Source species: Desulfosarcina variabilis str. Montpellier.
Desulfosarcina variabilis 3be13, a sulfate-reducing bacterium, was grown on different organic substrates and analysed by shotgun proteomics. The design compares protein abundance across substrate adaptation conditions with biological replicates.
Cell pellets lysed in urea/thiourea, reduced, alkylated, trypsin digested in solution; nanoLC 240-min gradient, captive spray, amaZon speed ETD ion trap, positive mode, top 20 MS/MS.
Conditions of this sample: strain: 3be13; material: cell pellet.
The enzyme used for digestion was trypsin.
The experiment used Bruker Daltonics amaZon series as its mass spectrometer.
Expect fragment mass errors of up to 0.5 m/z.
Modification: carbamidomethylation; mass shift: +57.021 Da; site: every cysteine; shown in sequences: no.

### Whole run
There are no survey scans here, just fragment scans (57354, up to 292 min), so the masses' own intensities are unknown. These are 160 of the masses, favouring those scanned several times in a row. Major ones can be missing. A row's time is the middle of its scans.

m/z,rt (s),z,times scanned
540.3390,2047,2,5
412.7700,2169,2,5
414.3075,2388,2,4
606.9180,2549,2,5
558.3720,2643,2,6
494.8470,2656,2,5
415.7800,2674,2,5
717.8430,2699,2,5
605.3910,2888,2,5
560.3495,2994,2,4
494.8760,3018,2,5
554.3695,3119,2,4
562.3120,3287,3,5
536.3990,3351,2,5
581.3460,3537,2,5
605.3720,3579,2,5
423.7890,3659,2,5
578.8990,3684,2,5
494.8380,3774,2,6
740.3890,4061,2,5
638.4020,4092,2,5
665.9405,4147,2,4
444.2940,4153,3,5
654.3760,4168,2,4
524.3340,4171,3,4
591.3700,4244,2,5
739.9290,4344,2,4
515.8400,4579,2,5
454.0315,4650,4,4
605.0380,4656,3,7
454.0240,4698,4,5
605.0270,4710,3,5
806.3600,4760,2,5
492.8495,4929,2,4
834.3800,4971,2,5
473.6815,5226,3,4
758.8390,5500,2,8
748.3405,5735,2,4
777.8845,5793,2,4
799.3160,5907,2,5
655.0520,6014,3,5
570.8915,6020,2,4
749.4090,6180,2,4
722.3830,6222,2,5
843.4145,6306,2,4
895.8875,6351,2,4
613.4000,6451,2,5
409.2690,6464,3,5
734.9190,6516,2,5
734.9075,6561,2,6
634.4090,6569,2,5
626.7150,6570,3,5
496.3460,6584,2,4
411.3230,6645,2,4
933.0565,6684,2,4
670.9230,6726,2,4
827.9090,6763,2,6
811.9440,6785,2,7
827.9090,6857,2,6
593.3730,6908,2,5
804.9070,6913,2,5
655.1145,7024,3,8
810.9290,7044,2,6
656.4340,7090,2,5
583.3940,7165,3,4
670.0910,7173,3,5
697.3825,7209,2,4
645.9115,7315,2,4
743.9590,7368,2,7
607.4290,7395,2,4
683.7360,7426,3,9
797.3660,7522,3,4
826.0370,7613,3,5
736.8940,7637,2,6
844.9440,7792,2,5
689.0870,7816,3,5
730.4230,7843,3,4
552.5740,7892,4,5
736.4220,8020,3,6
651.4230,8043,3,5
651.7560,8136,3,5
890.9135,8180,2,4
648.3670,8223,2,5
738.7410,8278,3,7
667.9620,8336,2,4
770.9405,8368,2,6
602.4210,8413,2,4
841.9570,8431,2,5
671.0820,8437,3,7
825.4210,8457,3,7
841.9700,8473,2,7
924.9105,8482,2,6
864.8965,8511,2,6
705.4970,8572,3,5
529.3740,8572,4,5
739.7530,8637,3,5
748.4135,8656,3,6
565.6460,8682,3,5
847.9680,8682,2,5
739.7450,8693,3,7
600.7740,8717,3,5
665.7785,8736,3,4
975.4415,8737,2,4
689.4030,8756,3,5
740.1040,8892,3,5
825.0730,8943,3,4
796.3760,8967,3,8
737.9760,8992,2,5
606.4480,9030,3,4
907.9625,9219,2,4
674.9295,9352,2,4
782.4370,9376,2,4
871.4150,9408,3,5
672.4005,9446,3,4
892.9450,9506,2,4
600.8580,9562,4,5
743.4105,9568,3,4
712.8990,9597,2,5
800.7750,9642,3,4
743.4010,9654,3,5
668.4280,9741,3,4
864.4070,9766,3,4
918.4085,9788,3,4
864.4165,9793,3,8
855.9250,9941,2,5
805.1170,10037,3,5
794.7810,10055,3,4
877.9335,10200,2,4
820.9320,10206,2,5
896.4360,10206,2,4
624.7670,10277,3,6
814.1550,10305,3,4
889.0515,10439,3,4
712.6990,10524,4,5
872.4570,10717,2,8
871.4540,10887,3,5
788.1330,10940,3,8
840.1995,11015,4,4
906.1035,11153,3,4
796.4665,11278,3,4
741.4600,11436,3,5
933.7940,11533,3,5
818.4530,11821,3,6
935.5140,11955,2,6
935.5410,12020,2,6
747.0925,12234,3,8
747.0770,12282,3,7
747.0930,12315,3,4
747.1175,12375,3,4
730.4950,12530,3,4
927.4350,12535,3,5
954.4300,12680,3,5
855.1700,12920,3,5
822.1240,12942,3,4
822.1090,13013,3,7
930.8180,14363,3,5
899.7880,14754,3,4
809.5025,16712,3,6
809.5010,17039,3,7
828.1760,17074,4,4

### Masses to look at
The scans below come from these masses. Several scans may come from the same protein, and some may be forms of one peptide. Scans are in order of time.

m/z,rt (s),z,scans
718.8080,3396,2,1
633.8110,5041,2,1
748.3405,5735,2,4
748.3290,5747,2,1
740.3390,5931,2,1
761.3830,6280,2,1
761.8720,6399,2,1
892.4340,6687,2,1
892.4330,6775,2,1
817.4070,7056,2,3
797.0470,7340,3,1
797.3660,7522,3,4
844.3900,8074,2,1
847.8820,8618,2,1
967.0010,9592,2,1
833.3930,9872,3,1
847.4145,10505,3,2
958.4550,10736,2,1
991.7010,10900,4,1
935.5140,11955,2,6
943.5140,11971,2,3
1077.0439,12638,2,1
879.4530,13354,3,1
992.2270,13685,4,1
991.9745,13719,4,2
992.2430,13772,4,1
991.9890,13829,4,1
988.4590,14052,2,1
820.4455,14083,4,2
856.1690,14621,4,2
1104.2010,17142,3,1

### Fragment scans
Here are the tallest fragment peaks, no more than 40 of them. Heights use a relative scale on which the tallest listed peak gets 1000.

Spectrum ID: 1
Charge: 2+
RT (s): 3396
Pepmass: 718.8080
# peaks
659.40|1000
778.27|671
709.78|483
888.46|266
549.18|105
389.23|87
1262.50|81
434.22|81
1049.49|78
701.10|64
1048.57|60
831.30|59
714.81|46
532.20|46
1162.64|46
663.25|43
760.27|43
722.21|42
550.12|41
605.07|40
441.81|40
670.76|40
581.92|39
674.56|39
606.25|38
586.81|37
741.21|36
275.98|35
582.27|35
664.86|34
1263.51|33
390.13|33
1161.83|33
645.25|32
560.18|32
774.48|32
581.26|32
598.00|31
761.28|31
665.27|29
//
Peak annotations:
275.98: b2
389.23: b3
390.13: b3 isotope
434.22: y3
532.20: b4-NH3
549.18: b4
550.12: b4 isotope
581.26: y10++
606.25: b5
645.25: b6-H2O
659.40: y5
663.25: b6
709.78: parent-H2O++
760.27: b7-H2O
774.48: y6
778.27: b7
831.30: y7
888.46: y8
1048.57: y9
1262.50: b11
1263.51: b11 isotope
Interpretation: CDLCGGDPQCVR
Conf.: 0.99
From: 4Fe-4S ferredoxin (DSCO28_64900, A0A5K8A0L3, Desulfosarcina ovata)

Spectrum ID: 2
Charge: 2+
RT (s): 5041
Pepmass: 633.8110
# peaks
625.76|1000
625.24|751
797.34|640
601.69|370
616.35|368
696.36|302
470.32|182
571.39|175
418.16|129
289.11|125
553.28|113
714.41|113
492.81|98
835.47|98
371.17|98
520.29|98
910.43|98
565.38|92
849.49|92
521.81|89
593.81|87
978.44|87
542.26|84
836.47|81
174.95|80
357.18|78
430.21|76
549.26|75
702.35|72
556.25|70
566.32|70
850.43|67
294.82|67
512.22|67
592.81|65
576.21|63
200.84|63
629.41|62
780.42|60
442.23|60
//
Peak annotations:
174.95: y1
289.11: y2
357.18: b4
418.16: y3
442.23: a5
470.32: b5
520.29: y8++
553.28: b6-H2O
565.38: y4
571.39: b6
625.24: parent-H2O++
625.76: parent-NH3++
696.36: y5
702.35: b7
780.42: y6-NH3
797.34: y6
849.49: b8
910.43: y7
978.44: b9
Interpretation: VGAELTMM[+15.9949]ENR
Conf.: 0.75
Not ruled out: VGAELTM[+15.9949]MENR, probability 0.25
From: AprA (aprA, A6YCU7, Desulfosarcina variabilis)

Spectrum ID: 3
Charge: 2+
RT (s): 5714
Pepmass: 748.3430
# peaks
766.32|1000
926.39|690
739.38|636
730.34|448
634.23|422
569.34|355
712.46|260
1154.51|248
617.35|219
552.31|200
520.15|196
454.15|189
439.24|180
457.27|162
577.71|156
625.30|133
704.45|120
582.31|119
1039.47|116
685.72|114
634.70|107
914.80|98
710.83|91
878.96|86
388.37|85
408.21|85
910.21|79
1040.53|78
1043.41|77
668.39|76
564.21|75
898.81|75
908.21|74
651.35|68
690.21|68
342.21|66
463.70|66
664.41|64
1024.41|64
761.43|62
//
Peak annotations:
342.21: b3
439.24: b4-H2O
454.15: y3
457.27: b4
463.70: y7++
520.15: y8++
552.31: b5-H2O
564.21: y4-H2O
577.71: y9++
582.31: y4
625.30: y10-H2O++
634.23: y10++
651.35: y5-H2O
712.46: b6-H2O
730.34: b6
739.38: parent-H2O++
766.32: y6
926.39: y7
1024.41: b9-H2O
1039.47: y8
1040.53: y8 isotope
1154.51: y9
Interpretation: EVIDLCPSQCM[+15.9949]K
Conf.: 0.99
From: Sulfite reductase, dissimilatory-type subunit alpha (dsvA, A0A5K7ZTJ6, Desulfosarcina ovata)

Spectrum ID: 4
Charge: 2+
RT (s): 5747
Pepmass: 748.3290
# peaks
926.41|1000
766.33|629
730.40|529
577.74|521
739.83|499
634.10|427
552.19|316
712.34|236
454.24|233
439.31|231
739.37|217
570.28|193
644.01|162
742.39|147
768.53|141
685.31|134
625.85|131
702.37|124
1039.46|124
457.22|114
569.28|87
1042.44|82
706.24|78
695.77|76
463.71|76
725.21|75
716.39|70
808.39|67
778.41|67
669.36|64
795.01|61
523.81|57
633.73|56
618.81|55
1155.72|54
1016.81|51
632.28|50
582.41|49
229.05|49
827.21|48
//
The same precursor as scan 3. Shared peaks include scan 3's y3, y4, y6, y7, y7++, y8, y9++ and y10++.
Peak annotations:
229.05: b2
439.31: b4-H2O
454.24: y3
457.22: b4
463.71: y7++
552.19: b5-H2O
570.28: b5
577.74: y9++
582.41: y4
634.10: y10++
669.36: y5
702.37: a6
712.34: b6-H2O
730.40: b6
739.37: parent-H2O++
766.33: y6
926.41: y7
1039.46: y8
1042.44: b9
Interpretation: EVIDLCPSQCM[+15.9949]K
Conf.: 0.99
From: Sulfite reductase, dissimilatory-type subunit alpha (dsvA, A0A5K7ZTJ6, Desulfosarcina ovata)

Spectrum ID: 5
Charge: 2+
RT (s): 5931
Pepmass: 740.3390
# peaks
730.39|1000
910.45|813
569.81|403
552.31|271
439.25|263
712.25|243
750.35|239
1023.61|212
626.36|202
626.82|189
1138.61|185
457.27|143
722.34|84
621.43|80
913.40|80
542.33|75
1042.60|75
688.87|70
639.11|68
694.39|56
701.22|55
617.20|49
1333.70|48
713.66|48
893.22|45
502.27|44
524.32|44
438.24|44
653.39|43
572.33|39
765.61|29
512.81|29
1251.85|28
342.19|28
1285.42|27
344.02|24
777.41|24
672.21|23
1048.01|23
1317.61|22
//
Against scan 4, this peptide measures about 15.98 Da lighter. Recurring here: that scan's b4, b6 and b9. Moved by the same mass: scan 4's y3 to 438.24, y5 to 653.39, y6 to 750.35, y7 to 910.45, y8 to 1023.61.
Peak annotations:
342.19: b3
438.24: y3
439.25: b4-H2O
457.27: b4
542.33: a5
552.31: b5-H2O
569.81: y9++
626.36: y10++
653.39: y5
730.39: b6
750.35: y6
910.45: y7
1023.61: y8
1042.60: b9
1138.61: y9
Interpretation: EVIDLCPSQCMK
Conf.: 0.99
From: Sulfite reductase, dissimilatory-type subunit alpha (dsvA, A0A5K7ZTJ6, Desulfosarcina ovata)

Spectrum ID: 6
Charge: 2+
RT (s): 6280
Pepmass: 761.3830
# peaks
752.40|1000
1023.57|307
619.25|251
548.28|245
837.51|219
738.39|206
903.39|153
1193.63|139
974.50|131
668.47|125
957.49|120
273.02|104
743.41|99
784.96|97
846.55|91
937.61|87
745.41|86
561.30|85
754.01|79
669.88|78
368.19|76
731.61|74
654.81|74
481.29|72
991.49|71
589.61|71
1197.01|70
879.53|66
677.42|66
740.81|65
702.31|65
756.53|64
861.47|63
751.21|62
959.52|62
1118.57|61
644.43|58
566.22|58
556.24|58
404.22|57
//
Peak annotations:
368.19: b4-H2O
404.22: y4
481.29: b5-H2O
548.28: y6
556.24: b6
619.25: y7
668.47: b7-NH3
738.39: b8-H2O
752.40: parent-H2O++
756.53: b8
837.51: y9
903.39: b9
957.49: b10-NH3
974.50: b10
1023.57: y11
1193.63: y13
Interpretation: TLNGLGEAFAGSDAAK
Conf.: 0.99
From: AprA (aprA, A6YCU7, Desulfosarcina variabilis)

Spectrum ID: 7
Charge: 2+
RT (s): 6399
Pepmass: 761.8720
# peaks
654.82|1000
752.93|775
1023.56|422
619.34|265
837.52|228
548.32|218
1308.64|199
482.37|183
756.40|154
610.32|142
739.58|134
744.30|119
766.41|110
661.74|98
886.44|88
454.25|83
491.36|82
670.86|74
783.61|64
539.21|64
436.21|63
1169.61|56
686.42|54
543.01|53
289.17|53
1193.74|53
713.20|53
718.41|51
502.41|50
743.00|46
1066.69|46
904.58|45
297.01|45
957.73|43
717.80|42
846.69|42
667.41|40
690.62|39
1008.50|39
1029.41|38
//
Against scan 6, the neutral mass is about 0.98 Da heavier. Shared peaks include that scan's y6, y7, y9, y11 and y13.
Peak annotations:
289.17: y3
482.37: b5-H2O
491.36: y5
539.21: b6-H2O
548.32: y6
619.34: y7
654.82: y14++
686.42: b7
752.93: parent-H2O++
766.41: y8
837.52: y9
886.44: b9-H2O
904.58: b9
1023.56: y11
1193.74: y13
1308.64: y14
Interpretation: TLN[+0.9840]GLGEAFAGSDAAK
Conf.: 0.98
From: AprA (aprA, A6YCU7, Desulfosarcina variabilis)

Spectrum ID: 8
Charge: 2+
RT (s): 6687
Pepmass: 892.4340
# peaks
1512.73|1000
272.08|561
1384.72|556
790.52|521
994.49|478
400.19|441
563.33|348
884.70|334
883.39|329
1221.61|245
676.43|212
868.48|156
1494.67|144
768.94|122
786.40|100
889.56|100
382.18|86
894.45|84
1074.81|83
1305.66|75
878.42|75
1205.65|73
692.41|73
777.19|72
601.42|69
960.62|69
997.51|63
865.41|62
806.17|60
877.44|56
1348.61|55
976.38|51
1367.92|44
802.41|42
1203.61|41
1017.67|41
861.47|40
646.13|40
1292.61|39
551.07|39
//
Peak annotations:
272.08: y2
382.18: y3-H2O
400.19: y3
563.33: y4
676.43: y5
692.41: b6-H2O
790.52: y6
877.44: b9-H2O
878.42: b9-NH3
883.39: parent-H2O++
889.56: y7
960.62: y8
976.38: b10-H2O
994.49: b10
1017.67: y9
1074.81: y10
1203.61: b12-H2O
1221.61: b12
1305.66: y12
1384.72: b13
1494.67: b14-H2O
1512.73: b14
Interpretation: TM[+15.9949]MVACGGAVNIYQPR
Conf.: 0.60
Not ruled out: TMM[+15.9949]VACGGAVNIYQPR, probability 0.40
From: AprA (aprA, A6YCU7, Desulfosarcina variabilis)

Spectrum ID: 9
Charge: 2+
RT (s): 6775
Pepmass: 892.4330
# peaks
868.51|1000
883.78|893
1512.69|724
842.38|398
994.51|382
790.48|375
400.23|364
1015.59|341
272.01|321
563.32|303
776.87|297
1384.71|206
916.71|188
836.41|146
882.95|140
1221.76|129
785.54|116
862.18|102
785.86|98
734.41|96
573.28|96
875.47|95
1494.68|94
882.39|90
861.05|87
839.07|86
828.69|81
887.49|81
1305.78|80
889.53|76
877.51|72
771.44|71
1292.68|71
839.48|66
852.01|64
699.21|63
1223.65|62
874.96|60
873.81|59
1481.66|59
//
Peak annotations:
400.23: y3
563.32: y4
776.87: y14++
790.48: y6
842.38: y15++
877.51: b9-H2O
883.78: parent-H2O++
889.53: y7
994.51: b10
1221.76: b12
1305.78: y12
1384.71: b13
1494.68: b14-H2O
1512.69: b14
Interpretation: TMM[+15.9949]VACGGAVNIYQPR
Conf.: 0.75
Not ruled out: TM[+15.9949]MVACGGAVNIYQPR, probability 0.20
From: AprA (aprA, A6YCU7, Desulfosarcina variabilis)

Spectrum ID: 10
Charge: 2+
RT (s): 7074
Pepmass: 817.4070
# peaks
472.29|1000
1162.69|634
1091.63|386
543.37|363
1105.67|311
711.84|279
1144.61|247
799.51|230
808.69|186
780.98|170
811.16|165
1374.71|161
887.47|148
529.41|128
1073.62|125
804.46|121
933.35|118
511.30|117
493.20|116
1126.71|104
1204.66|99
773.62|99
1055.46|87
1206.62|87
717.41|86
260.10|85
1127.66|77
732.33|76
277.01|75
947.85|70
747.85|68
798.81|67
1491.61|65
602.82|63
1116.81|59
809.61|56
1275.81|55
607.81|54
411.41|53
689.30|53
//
Peak annotations:
260.10: y2
472.29: y4
511.30: b6-H2O
529.41: b6
543.37: y5
602.82: y12++
732.33: y15++
804.46: y8
808.69: parent-H2O++
887.47: b10
933.35: y9
1073.62: b12-H2O
1091.63: b12
1105.67: y11
1144.61: b13-H2O
1162.69: b13
1204.66: y12
1275.81: y13
1374.71: b15
Interpretation: GLSTAVGDEGGFAPDLK
Conf.: 0.99
From: Enolase (eno, A0A5K7ZNI1, Desulfosarcina ovata)

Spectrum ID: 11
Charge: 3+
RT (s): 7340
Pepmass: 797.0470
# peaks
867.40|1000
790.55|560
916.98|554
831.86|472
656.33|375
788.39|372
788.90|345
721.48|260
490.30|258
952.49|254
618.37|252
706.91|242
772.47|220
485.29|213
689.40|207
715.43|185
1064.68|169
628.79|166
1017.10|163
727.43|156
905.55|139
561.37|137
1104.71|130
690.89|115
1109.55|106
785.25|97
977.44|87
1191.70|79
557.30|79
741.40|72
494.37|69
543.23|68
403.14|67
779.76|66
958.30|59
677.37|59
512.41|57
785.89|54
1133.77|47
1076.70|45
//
Peak annotations:
557.30: b5
628.79: y13++
656.33: b6
706.91: y15++
727.43: b7
788.39: y16++
831.86: y17++
867.40: y18++
905.55: y10-H2O
916.98: y19++
952.49: y20++
977.44: b9
1017.10: y21++
1076.70: b10
1133.77: b11
Interpretation: IDQEAVASYVGGEFAPNGGAHSGR
Conf.: 0.90
From: a variant or close relative of Sulfite reductase, dissimilatory-type subunit alpha (dsvA, A0A5K7ZTJ6, Desulfosarcina ovata)

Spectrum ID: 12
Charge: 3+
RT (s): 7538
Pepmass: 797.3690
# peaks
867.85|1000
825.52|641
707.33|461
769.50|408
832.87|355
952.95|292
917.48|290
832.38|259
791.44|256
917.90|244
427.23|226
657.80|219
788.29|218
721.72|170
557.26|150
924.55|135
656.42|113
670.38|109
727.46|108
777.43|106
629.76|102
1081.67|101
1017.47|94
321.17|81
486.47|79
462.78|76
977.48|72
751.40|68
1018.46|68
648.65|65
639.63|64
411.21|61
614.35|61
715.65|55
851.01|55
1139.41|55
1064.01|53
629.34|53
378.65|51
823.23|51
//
Relative to scan 11, this peptide measures about 0.97 Da heavier. Recurring here: that scan's b6, b7, b9, y15++, y18++, y19++, y20++ and y21++.
Peak annotations:
321.17: y7++
427.23: y9++
462.78: y10++
486.47: b4
557.26: b5
629.34: y13++
656.42: b6
657.80: y14++
707.33: y15++
721.72: y22+++
727.46: b7
769.50: b15++
791.44: parent-H2O+++
832.87: y17++
867.85: y18++
917.48: y19++
924.55: y10
952.95: y20++
977.48: b9
1017.47: y21++
1081.67: y22++
1139.41: y23++
Interpretation: IDQEAVASYVGGEFAPN[+0.9840]GGAHSGR
Conf.: 0.90
From: a variant or close relative of Sulfite reductase, dissimilatory-type subunit alpha (dsvA, A0A5K7ZTJ6, Desulfosarcina ovata)

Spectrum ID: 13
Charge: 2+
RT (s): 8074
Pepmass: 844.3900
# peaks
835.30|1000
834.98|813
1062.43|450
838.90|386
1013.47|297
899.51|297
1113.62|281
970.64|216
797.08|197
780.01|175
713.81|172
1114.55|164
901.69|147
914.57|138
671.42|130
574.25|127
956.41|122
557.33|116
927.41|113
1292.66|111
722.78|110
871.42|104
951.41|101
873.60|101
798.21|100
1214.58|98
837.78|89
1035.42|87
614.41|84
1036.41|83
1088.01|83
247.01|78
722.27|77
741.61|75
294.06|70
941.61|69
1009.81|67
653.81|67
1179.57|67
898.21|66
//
Peak annotations:
557.33: b5-NH3 or y9++
574.25: b5
614.41: y10++
671.42: y5 or b6
722.27: y12++
835.30: parent-H2O++
901.69: y7
1113.62: y9
1114.55: y9 isotope
1179.57: b10
1292.66: b11
Interpretation: GWTDNPDTEYLTFK as its M+1 isotope
Conf.: 0.99
From: Xanthine dehydrogenase molybdenum-binding subunit XdhA (xdhA2, A0A5K8A0Y5, Desulfosarcina ovata)

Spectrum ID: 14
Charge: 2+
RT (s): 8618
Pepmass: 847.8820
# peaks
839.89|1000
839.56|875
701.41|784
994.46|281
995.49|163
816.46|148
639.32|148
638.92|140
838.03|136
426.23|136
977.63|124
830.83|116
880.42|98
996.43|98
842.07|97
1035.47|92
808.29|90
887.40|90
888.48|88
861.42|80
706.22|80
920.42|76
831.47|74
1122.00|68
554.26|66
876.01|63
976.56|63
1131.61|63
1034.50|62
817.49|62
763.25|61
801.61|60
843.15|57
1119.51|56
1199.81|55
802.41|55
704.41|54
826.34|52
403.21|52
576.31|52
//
Peak annotations:
426.23: y3
554.26: y4
638.92: y10++
701.41: y5
808.29: b7
816.46: y6
817.49: y6 isotope
861.42: b8-H2O
887.40: y7
976.56: b9-H2O
994.46: b9
995.49: b9 isotope
1034.50: y8
Interpretation: ATMDELFADFQNHR
Conf.: 0.99
From: Dissimilatory sulfite reductase beta subunit (dsrB, Q93QV1, Desulfosarcina variabilis)

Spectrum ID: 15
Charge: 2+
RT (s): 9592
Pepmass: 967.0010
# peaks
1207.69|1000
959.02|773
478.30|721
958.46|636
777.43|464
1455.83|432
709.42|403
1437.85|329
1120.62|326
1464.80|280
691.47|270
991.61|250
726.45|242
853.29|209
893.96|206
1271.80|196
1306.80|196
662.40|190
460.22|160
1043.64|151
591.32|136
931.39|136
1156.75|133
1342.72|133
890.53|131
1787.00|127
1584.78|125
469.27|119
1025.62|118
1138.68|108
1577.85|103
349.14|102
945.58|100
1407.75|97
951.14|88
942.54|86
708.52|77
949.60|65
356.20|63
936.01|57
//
Peak annotations:
349.14: y3
356.20: b3
460.22: y4-H2O
469.27: b4
478.30: y4
591.32: y5
662.40: y6
708.52: b7-H2O
709.42: b7-NH3
726.45: b7
777.43: y7
890.53: y8
942.54: b9
958.46: parent-H2O++
991.61: y9
1025.62: b10-H2O
1043.64: b10
1120.62: y10
1138.68: b11-H2O
1156.75: b11
1207.69: y11
1271.80: b12
1306.80: y12
1342.72: b13
1407.75: y13
1437.85: b14-H2O
1455.83: b14
1464.80: y14
1577.85: y15
1584.78: b15
1787.00: b17
Interpretation: LNQIGTVSETLDAIEMAK
Conf.: 0.99
From: Enolase (eno, A0A5K7ZNI1, Desulfosarcina ovata)

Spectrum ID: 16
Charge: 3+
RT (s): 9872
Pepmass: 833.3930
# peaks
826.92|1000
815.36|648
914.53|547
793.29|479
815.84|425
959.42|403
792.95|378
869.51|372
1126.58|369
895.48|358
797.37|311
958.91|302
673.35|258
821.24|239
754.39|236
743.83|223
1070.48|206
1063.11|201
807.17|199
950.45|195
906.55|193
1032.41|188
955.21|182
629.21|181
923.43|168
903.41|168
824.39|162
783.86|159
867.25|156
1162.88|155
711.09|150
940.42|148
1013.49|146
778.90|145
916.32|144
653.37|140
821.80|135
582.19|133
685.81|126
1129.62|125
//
Peak annotations:
582.19: y4
653.37: y5
685.81: b13++
743.83: b14++
754.39: y6 or b8
793.29: b15++
815.36: y13++
869.51: b9
914.53: y7
923.43: b17++
959.42: b18++
1013.49: y8
1032.41: b19++
1070.48: y19++
1162.88: b21++
Interpretation: TKEPGALGDPLYQDVCTAFMER
Conf.: 0.99
From: Pyruvate:ferredoxin oxidoreductase (poR, A0A5K7ZJK9, Desulfosarcina widdelii)

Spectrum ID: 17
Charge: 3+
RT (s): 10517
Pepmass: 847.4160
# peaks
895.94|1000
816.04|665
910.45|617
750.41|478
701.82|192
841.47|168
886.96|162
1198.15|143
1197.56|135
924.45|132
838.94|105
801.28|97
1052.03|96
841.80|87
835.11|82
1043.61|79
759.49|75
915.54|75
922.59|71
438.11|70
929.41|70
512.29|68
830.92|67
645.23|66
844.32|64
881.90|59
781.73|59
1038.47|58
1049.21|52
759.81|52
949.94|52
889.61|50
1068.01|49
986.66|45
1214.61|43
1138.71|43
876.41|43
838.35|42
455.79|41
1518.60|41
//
Relative to scan 5, this peptide measures about 1060.56 Da heavier. Recurring here: that scan's y3, y6, y7 and y9.
Peak annotations:
438.11: y3
455.79: y7++
512.29: y8++
645.23: b11++
701.82: b12++
750.41: y6
759.49: b13++
816.04: b14++
841.47: parent-H2O+++
886.96: b15-H2O++
895.94: b15++
910.45: y7
915.54: b8-H2O
1052.03: b18++
1138.71: y9
1197.56: b20++
Interpretation: DWGAFDIQKEVIDLCPSQCMK
Conf.: 0.90
From: Sulfite reductase, dissimilatory-type subunit alpha (dsvA, A0A5K7ZTJ6, Desulfosarcina ovata)

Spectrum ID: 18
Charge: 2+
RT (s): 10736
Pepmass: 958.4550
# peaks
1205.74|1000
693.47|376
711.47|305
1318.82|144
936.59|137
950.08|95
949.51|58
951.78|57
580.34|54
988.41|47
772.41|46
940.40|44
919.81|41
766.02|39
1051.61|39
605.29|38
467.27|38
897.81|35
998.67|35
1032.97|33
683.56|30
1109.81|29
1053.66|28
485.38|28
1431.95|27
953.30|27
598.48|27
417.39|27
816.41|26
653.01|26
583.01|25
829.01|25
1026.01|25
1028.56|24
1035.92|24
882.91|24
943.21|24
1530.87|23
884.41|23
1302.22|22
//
Peak annotations: no assignments
Interpretation: not identified

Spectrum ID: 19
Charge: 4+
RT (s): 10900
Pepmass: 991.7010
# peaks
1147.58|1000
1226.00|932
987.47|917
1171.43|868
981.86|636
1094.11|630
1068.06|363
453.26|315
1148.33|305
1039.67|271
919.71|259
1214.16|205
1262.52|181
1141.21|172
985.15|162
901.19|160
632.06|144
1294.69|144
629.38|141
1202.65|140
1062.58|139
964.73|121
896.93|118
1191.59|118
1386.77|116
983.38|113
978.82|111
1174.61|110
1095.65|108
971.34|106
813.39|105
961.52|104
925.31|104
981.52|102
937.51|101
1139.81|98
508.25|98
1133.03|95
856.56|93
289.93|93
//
Peak annotations:
289.93: b2
453.26: b3
629.38: y10++
632.06: b10++
896.93: y14++
901.19: y21+++
971.34: b15++
1068.06: y17++
1133.03: y18++
1141.21: b18-H2O++ or y27-H2O+++
1174.61: b9-NH3
1191.59: b9
1214.16: y19++
1262.52: b10
Interpretation: CEYACYDTQAICYELTQEYQDELHRPAFPYK as its M+2 isotope
Conf.: 0.50
Not ruled out: CEYACYDTQAICYELTQ[+0.9840]EYQDELHRPAFPYK as its M+1 isotope, probability 0.30; CEYACYDTQAICYELTQEYQ[+0.9840]DELHRPAFPYK as its M+1 isotope, probability 0.10; other, probability 0.10
From: Sulfite reductase, dissimilatory-type subunit alpha (dsvA, A0A5K7ZTJ6, Desulfosarcina ovata)

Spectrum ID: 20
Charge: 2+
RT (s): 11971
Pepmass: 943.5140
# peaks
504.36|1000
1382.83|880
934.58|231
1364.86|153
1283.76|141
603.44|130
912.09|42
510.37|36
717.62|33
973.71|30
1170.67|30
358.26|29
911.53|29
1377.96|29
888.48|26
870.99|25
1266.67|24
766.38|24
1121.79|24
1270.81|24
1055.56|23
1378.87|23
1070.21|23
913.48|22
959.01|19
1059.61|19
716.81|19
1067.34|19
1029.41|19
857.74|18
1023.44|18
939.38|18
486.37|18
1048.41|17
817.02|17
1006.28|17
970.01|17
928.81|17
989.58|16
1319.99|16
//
Peak annotations:
486.37: y4-H2O
504.36: y4
510.37: b5
603.44: y5
766.38: b8
913.48: b9
934.58: parent-H2O++
973.71: y9
1170.67: b12
1266.67: b13-NH3
1283.76: b13
1364.86: b14-H2O
1382.83: b14
Interpretation: APILDGAQM[+15.9949]GSLLVPFIK
Conf.: 0.90
From: Sulfite reductase, dissimilatory-type subunit alpha (dsvA, A0A5K7ZTJ6, Desulfosarcina ovata)

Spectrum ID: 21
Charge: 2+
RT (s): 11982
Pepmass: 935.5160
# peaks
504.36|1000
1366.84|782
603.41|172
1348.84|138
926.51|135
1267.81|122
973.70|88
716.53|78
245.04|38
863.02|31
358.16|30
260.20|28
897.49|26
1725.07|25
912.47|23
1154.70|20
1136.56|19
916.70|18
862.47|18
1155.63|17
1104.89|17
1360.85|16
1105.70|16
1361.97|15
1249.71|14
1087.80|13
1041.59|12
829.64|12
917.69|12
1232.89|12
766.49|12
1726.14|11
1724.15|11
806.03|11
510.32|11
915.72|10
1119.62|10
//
Against scan 20, the neutral mass is about 16.00 Da lighter. Shared peaks include that scan's b8, y4, y5 and y9. Moved by the same mass: that scan's b9 to 897.49, b12 to 1154.70, b13 to 1267.81, b14 to 1366.84.
Peak annotations:
260.20: y2
504.36: y4
603.41: y5
716.53: y6
766.49: b8
829.64: y7
897.49: b9
916.70: y8
917.69: y8 isotope
973.70: y9
1041.59: b11
1154.70: b12
1155.63: b12 isotope
1249.71: b13-H2O
1267.81: b13
1348.84: b14-H2O
1366.84: b14
Interpretation: APILDGAQMGSLLVPFIK
Conf.: 0.99
From: Sulfite reductase, dissimilatory-type subunit alpha (dsvA, A0A5K7ZTJ6, Desulfosarcina ovata)

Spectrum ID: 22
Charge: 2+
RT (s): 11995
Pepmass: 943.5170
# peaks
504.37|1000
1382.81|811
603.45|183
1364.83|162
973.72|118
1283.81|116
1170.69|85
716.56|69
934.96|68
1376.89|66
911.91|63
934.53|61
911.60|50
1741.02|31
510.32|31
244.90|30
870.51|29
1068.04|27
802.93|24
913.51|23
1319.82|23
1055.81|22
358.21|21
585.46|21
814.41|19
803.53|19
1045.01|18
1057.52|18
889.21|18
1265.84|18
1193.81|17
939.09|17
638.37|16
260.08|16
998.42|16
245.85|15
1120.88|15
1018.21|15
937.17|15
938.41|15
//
Same precursor as scan 20 and at about the same time. Shared peaks include scan 20's b5, b9, b12, b13, b14, y4, y5 and y9.
Peak annotations:
504.37: y4
510.32: b5
585.46: y5-H2O
603.45: y5
716.56: y6
802.93: y15++
913.51: b9
934.53: parent-H2O++
973.72: y9
1057.52: b11
1170.69: b12
1283.81: b13
1319.82: y12
1364.83: b14-H2O
1376.89: y13
1382.81: b14
Interpretation: APILDGAQM[+15.9949]GSLLVPFIK
Conf.: 0.99
From: Sulfite reductase, dissimilatory-type subunit alpha (dsvA, A0A5K7ZTJ6, Desulfosarcina ovata)

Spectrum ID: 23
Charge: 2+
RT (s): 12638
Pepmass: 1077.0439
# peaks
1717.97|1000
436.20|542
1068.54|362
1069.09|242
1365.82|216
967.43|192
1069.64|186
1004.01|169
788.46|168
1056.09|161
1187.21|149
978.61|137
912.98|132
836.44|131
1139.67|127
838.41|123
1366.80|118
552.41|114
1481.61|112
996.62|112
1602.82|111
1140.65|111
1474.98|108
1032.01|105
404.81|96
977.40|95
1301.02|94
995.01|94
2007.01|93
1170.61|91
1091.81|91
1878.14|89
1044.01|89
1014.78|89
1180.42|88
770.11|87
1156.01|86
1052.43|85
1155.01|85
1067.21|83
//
Peak annotations:
436.20: y3
788.46: b7
836.44: y6
967.43: y7
996.62: b9-H2O
1004.01: b17++
1139.67: y9
1140.65: y9 isotope
1365.82: y11
1366.80: y11 isotope
1602.82: b14
1717.97: b15
2007.01: b17
Interpretation: SLEIVMDLLATMREDCEK
Conf.: 0.99
From: AprA (aprA, A6YCU7, Desulfosarcina variabilis)

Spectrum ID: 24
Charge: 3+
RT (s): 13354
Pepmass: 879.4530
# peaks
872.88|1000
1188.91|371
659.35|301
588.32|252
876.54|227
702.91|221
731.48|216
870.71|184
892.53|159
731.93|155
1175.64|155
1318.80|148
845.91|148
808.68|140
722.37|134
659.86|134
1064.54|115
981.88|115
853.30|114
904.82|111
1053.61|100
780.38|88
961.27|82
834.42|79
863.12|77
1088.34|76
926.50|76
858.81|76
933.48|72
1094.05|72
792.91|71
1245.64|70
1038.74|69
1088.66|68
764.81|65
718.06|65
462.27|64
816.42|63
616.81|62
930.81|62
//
Peak annotations:
462.27: y4
588.32: b6-H2O or y10++
616.81: y11++
659.35: b12++
702.91: b13++
722.37: b14-H2O++
731.48: b14++
780.38: b15++
845.91: y15++
872.88: b16++
892.53: y8
1038.74: b19++
1064.54: y19++
1088.34: b20++
1175.64: y10
1188.91: b11 or b22++
1245.64: b23++
Interpretation: AKHATPLLDQLESGPWPSFVSDLK
Conf.: 0.90
From: Sulfite reductase, dissimilatory-type subunit alpha (dsvA, A0A5K7ZTJ6, Desulfosarcina ovata)

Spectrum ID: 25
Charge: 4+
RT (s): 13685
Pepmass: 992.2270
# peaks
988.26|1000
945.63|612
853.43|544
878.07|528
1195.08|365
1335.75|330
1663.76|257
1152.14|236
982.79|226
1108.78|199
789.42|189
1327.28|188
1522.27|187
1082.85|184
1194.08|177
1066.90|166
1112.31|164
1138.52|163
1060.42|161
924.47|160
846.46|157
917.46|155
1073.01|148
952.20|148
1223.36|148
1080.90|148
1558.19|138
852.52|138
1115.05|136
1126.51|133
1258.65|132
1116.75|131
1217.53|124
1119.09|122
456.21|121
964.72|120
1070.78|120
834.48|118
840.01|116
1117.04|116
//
Peak annotations:
456.21: y4
834.48: y9-H2O
840.01: y25+++
852.52: y9
1066.90: b19++
1080.90: y22++
1116.75: b20++
1138.52: y23++
1152.14: b21++
1195.08: y24++
1335.75: b12
Interpretation: ADISFVGTWKDDIKIDQEAVASYVGGEFAPNGGAHSGR as its M+1 isotope
Conf.: 0.50
Not ruled out: ADISFVGTWKDDIKIDQEAVASYVGGEFAPN[+0.9840]GGAHSGR, probability 0.25; other, probability 0.25
From: a variant or close relative of Sulfite reductase, dissimilatory-type subunit alpha (dsvA, A0A5K7ZTJ6, Desulfosarcina ovata), if the peptide is right

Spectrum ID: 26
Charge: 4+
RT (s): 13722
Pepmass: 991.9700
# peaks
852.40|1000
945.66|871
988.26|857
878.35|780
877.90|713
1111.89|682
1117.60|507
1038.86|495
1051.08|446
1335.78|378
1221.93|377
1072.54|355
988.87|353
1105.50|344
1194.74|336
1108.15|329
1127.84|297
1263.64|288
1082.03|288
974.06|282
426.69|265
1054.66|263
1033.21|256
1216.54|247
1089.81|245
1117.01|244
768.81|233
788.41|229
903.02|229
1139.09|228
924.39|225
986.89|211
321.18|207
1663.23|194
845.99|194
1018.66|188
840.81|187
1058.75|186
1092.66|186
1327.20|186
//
Peak annotations:
321.18: y7++
426.69: y9++
768.81: b21+++
788.41: y16++
852.40: y9
877.90: y26+++
903.02: b16++
1038.86: b29+++
1092.66: y31+++
1105.50: b10
1111.89: y32+++
1117.01: b20++
1127.84: b32+++
1194.74: y24++
1216.54: b35+++
1335.78: b12
1663.23: b31++
Interpretation: ADISFVGTWKDDIKIDQEAVASYVGGEFAPNGGAHSGR
Conf.: 0.90
From: a variant or close relative of Sulfite reductase, dissimilatory-type subunit alpha (dsvA, A0A5K7ZTJ6, Desulfosarcina ovata)

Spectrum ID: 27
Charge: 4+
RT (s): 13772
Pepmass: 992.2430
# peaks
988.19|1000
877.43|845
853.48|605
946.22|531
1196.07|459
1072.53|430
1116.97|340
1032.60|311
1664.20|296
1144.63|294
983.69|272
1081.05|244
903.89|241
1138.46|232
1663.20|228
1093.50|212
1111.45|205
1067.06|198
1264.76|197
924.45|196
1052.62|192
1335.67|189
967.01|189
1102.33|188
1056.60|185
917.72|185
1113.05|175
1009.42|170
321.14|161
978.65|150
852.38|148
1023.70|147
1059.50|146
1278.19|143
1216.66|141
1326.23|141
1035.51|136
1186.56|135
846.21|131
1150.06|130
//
Against scan 26, the neutral mass is about 1.09 Da heavier. The peaks in common include scan 26's b12, b20++, b31++, b35+++ and y7++.
Peak annotations:
321.14: y7++
853.48: y9
903.89: b25+++
917.72: y19++
924.45: y10
967.01: b17++
988.19: parent-H2O++++
1059.50: y30+++
1067.06: b19++
1072.53: y22-H2O++
1116.97: b20++
1186.56: y24-H2O++ or b22-H2O++
1216.66: b35+++
1264.76: b37+++
1335.67: b12
1663.20: b31++
Interpretation: ADISFVGTWKDDIKIDQEAVASYVGGEFAPN[+0.9840]GGAHSGR
Conf.: 0.70
Not ruled out: ADISFVGTWKDDIKIDQEAVASYVGGEFAPNGGAHSGR as its M+1 isotope, probability 0.10; other, probability 0.20
From: a variant or close relative of Sulfite reductase, dissimilatory-type subunit alpha (dsvA, A0A5K7ZTJ6, Desulfosarcina ovata), if the peptide is right

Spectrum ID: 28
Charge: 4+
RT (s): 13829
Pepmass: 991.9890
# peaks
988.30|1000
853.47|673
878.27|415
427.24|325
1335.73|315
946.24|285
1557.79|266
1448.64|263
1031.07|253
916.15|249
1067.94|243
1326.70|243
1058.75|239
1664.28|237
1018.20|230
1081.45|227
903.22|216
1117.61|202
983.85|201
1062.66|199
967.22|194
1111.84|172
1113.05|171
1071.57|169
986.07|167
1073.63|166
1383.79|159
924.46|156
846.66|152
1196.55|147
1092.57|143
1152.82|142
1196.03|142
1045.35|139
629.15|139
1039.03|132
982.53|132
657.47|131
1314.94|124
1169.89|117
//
The same precursor as scan 26, but 2 min later. Shared peaks include scan 26's b12, b16++, y31+++ and y32+++.
Peak annotations:
657.47: y14++
903.22: b16++
967.22: b17++
1081.45: y22++
1092.57: y31+++
1111.84: y32+++
1196.03: b22++
1326.70: b24++
1335.73: b12
1383.79: b26++
1448.64: b13
Interpretation: ADISFVGTWKDDIKIDQEAVASYVGGEFAPNGGAHSGR
Conf.: 0.90
From: a variant or close relative of Sulfite reductase, dissimilatory-type subunit alpha (dsvA, A0A5K7ZTJ6, Desulfosarcina ovata)

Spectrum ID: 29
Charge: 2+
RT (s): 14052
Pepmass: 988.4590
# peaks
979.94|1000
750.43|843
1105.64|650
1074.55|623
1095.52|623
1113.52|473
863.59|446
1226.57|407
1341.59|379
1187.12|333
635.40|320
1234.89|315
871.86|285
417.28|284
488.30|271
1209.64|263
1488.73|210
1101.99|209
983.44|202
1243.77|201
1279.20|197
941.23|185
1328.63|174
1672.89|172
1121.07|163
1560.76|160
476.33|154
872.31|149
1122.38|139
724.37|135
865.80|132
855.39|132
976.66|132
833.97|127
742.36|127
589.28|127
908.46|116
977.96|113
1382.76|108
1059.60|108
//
Peak annotations:
417.28: y3
488.30: y4
635.40: y5
724.37: b6-H2O
742.36: b6
750.43: y6
863.59: y7
976.66: y8
979.94: parent-H2O++
983.44: b8-NH3
1095.52: b9-H2O
1105.64: y9
1113.52: b9
1209.64: b10-NH3
1226.57: b10
1234.89: y10
1341.59: b11
1488.73: b12
1672.89: b14
Interpretation: MNFN[+0.9840]SFEEILDFAIER
Conf.: 0.65
Not ruled out: MN[+0.9840]FNSFEEILDFAIER, probability 0.20; other, probability 0.15
From: Rubrerythrin (DSCO28_35870, A0A5K7ZS36, Desulfosarcina ovata)

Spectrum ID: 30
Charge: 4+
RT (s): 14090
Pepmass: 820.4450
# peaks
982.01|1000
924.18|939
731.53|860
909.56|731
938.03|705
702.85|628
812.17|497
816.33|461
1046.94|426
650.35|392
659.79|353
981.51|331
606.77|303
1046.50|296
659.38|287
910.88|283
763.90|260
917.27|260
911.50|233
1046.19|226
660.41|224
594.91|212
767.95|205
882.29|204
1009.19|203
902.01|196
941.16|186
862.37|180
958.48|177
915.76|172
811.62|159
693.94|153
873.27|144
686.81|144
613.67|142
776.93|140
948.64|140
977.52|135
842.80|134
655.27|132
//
Compared with scan 24, the neutral mass is about 642.41 Da heavier. The peaks in common include scan 24's b12++, b13++, b14++ and b16++. Moved by the same mass, divided by the ion's charge: that scan's y11++ to 938.03 (y17++ here).
Peak annotations:
594.91: b11++
606.77: y16+++
659.38: b12++
702.85: b13++
731.53: b14++
767.95: y14++
873.27: b16++
909.56: y16++
924.18: y25+++
938.03: y17++
981.51: y18++
1046.50: y19++
Interpretation: AKHATPLLDQLESGPWPSFVSDLKQEAASR
Conf.: 0.90
From: Sulfite reductase, dissimilatory-type subunit alpha (dsvA, A0A5K7ZTJ6, Desulfosarcina ovata)

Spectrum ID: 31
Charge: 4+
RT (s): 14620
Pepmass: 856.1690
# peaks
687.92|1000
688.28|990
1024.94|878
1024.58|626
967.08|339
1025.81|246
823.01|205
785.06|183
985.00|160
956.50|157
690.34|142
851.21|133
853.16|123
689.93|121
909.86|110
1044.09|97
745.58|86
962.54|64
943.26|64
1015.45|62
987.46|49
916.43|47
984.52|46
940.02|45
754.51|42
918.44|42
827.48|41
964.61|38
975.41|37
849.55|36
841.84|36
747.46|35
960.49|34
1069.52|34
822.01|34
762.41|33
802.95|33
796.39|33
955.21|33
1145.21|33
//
Peak annotations:
687.92: y10++
745.58: y11++
823.01: b19+++
827.48: b6
853.16: b13++
909.86: b14++
956.50: y7
967.08: b15++
984.52: y15++
1024.94: b16++
1044.09: y16-H2O++
1069.52: b8
Interpretation: FFDKCELEFTHHLIDDFRDPAYYTWR
Conf.: 0.90
From: Sulfite reductase, dissimilatory-type subunit beta (dsvB, A0A5K7ZTJ2, Desulfosarcina ovata)

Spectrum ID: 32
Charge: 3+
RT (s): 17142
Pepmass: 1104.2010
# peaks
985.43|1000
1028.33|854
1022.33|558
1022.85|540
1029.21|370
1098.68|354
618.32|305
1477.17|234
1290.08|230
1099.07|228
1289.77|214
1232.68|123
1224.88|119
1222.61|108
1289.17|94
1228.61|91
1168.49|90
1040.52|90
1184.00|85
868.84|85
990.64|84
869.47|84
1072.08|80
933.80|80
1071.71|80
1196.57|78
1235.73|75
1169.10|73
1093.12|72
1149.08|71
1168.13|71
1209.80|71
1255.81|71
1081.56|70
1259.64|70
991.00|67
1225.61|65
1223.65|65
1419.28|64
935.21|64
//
Peak annotations:
618.32: b5
869.47: y13++
933.80: y14++
985.43: y23+++
990.64: y15++
1028.33: y24+++
1168.49: y18++
1224.88: y19++
1232.68: b10
1289.77: y20++ or b20++
1477.17: y23++
Interpretation: VEEPYDEIKEVIEAIWDWWM[+15.9949]EEGKN[+0.9840]R
Conf.: 0.70
Not ruled out: VEEPYDEIKEVIEAIWDWWM[+15.9949]EEGKNR as its M+1 isotope, probability 0.15; other, probability 0.15
From: Sulfite reductase, dissimilatory-type subunit alpha (dsvA, A0A5K7ZTJ6, Desulfosarcina ovata)

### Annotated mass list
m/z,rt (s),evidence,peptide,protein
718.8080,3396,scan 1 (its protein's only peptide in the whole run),CDLCGGDPQCVR,4Fe-4S ferredoxin (A0A5K8A0L3) (rests on one peptide)
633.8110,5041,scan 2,VGAELTMM[+15.9949]ENR (site uncertain),aprA
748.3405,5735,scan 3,EVIDLCPSQCM[+15.9949]K,dsvA
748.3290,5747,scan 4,EVIDLCPSQCM[+15.9949]K,dsvA
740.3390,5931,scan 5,EVIDLCPSQCMK,dsvA
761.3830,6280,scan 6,TLNGLGEAFAGSDAAK,aprA
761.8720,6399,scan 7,TLN[+0.9840]GLGEAFAGSDAAK,aprA
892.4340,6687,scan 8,TM[+15.9949]MVACGGAVNIYQPR (site uncertain),aprA
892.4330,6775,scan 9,TMM[+15.9949]VACGGAVNIYQPR (site uncertain),aprA
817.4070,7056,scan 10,GLSTAVGDEGGFAPDLK,eno
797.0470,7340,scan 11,IDQEAVASYVGGEFAPNGGAHSGR,a variant or close relative of dsvA
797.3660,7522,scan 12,IDQEAVASYVGGEFAPN[+0.9840]GGAHSGR,a variant or close relative of dsvA
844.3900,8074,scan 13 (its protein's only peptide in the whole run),GWTDNPDTEYLTFK as its M+1 isotope,xdhA2 (rests on one peptide)
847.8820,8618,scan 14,ATMDELFADFQNHR,dsrB
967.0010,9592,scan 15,LNQIGTVSETLDAIEMAK,eno
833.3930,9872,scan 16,TKEPGALGDPLYQDVCTAFMER,poR
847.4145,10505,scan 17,DWGAFDIQKEVIDLCPSQCMK,dsvA
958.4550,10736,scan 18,no label,-
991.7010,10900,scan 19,CEYACYDTQAICYELTQEYQDELHRPAFPYK as its M+2 isotope (uncertain),dsvA
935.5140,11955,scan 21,APILDGAQMGSLLVPFIK,dsvA
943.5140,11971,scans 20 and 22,APILDGAQM[+15.9949]GSLLVPFIK,dsvA
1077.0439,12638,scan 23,SLEIVMDLLATMREDCEK,aprA
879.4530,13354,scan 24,AKHATPLLDQLESGPWPSFVSDLK,dsvA
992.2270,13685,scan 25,ADISFVGTWKDDIKIDQEAVASYVGGEFAPNGGAHSGR as its M+1 isotope (uncertain),"a variant or close relative of dsvA, if the peptide is right"
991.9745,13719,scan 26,ADISFVGTWKDDIKIDQEAVASYVGGEFAPNGGAHSGR,a variant or close relative of dsvA
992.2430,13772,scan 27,ADISFVGTWKDDIKIDQEAVASYVGGEFAPN[+0.9840]GGAHSGR (uncertain),"a variant or close relative of dsvA, if the peptide is right"
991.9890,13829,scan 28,ADISFVGTWKDDIKIDQEAVASYVGGEFAPNGGAHSGR,a variant or close relative of dsvA
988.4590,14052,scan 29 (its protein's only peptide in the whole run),MNFN[+0.9840]SFEEILDFAIER (site uncertain),Rubrerythrin (A0A5K7ZS36) (rests on one peptide)
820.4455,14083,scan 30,AKHATPLLDQLESGPWPSFVSDLKQEAASR,dsvA
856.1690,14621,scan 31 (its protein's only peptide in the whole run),FFDKCELEFTHHLIDDFRDPAYYTWR,dsvB (rests on one peptide)
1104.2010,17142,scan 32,VEEPYDEIKEVIEAIWDWWM[+15.9949]EEGKN[+0.9840]R (uncertain),dsvA

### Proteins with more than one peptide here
- Scans 2, 6, 7, 8, 9 and 23: 4 peptides of AprA (aprA, A6YCU7, Desulfosarcina variabilis). These scans cover residues 221-236, 262-272, 296-311 and 560-577 of its 612 residues.
- Scans 3, 4, 5, 11, 12, 17, 19, 20, 21, 22, 24, 26, 28, 30 and 32: 9 peptides of Sulfite reductase, dissimilatory-type subunit alpha (dsvA, A0A5K7ZTJ6, Desulfosarcina ovata) or of its close relatives. Scans 25 and 27 may belong here too.
- Scans 10 and 15: 2 peptides of Enolase (eno, A0A5K7ZNI1, Desulfosarcina ovata). These scans cover residues 197-213 and 338-355 of its 425 residues.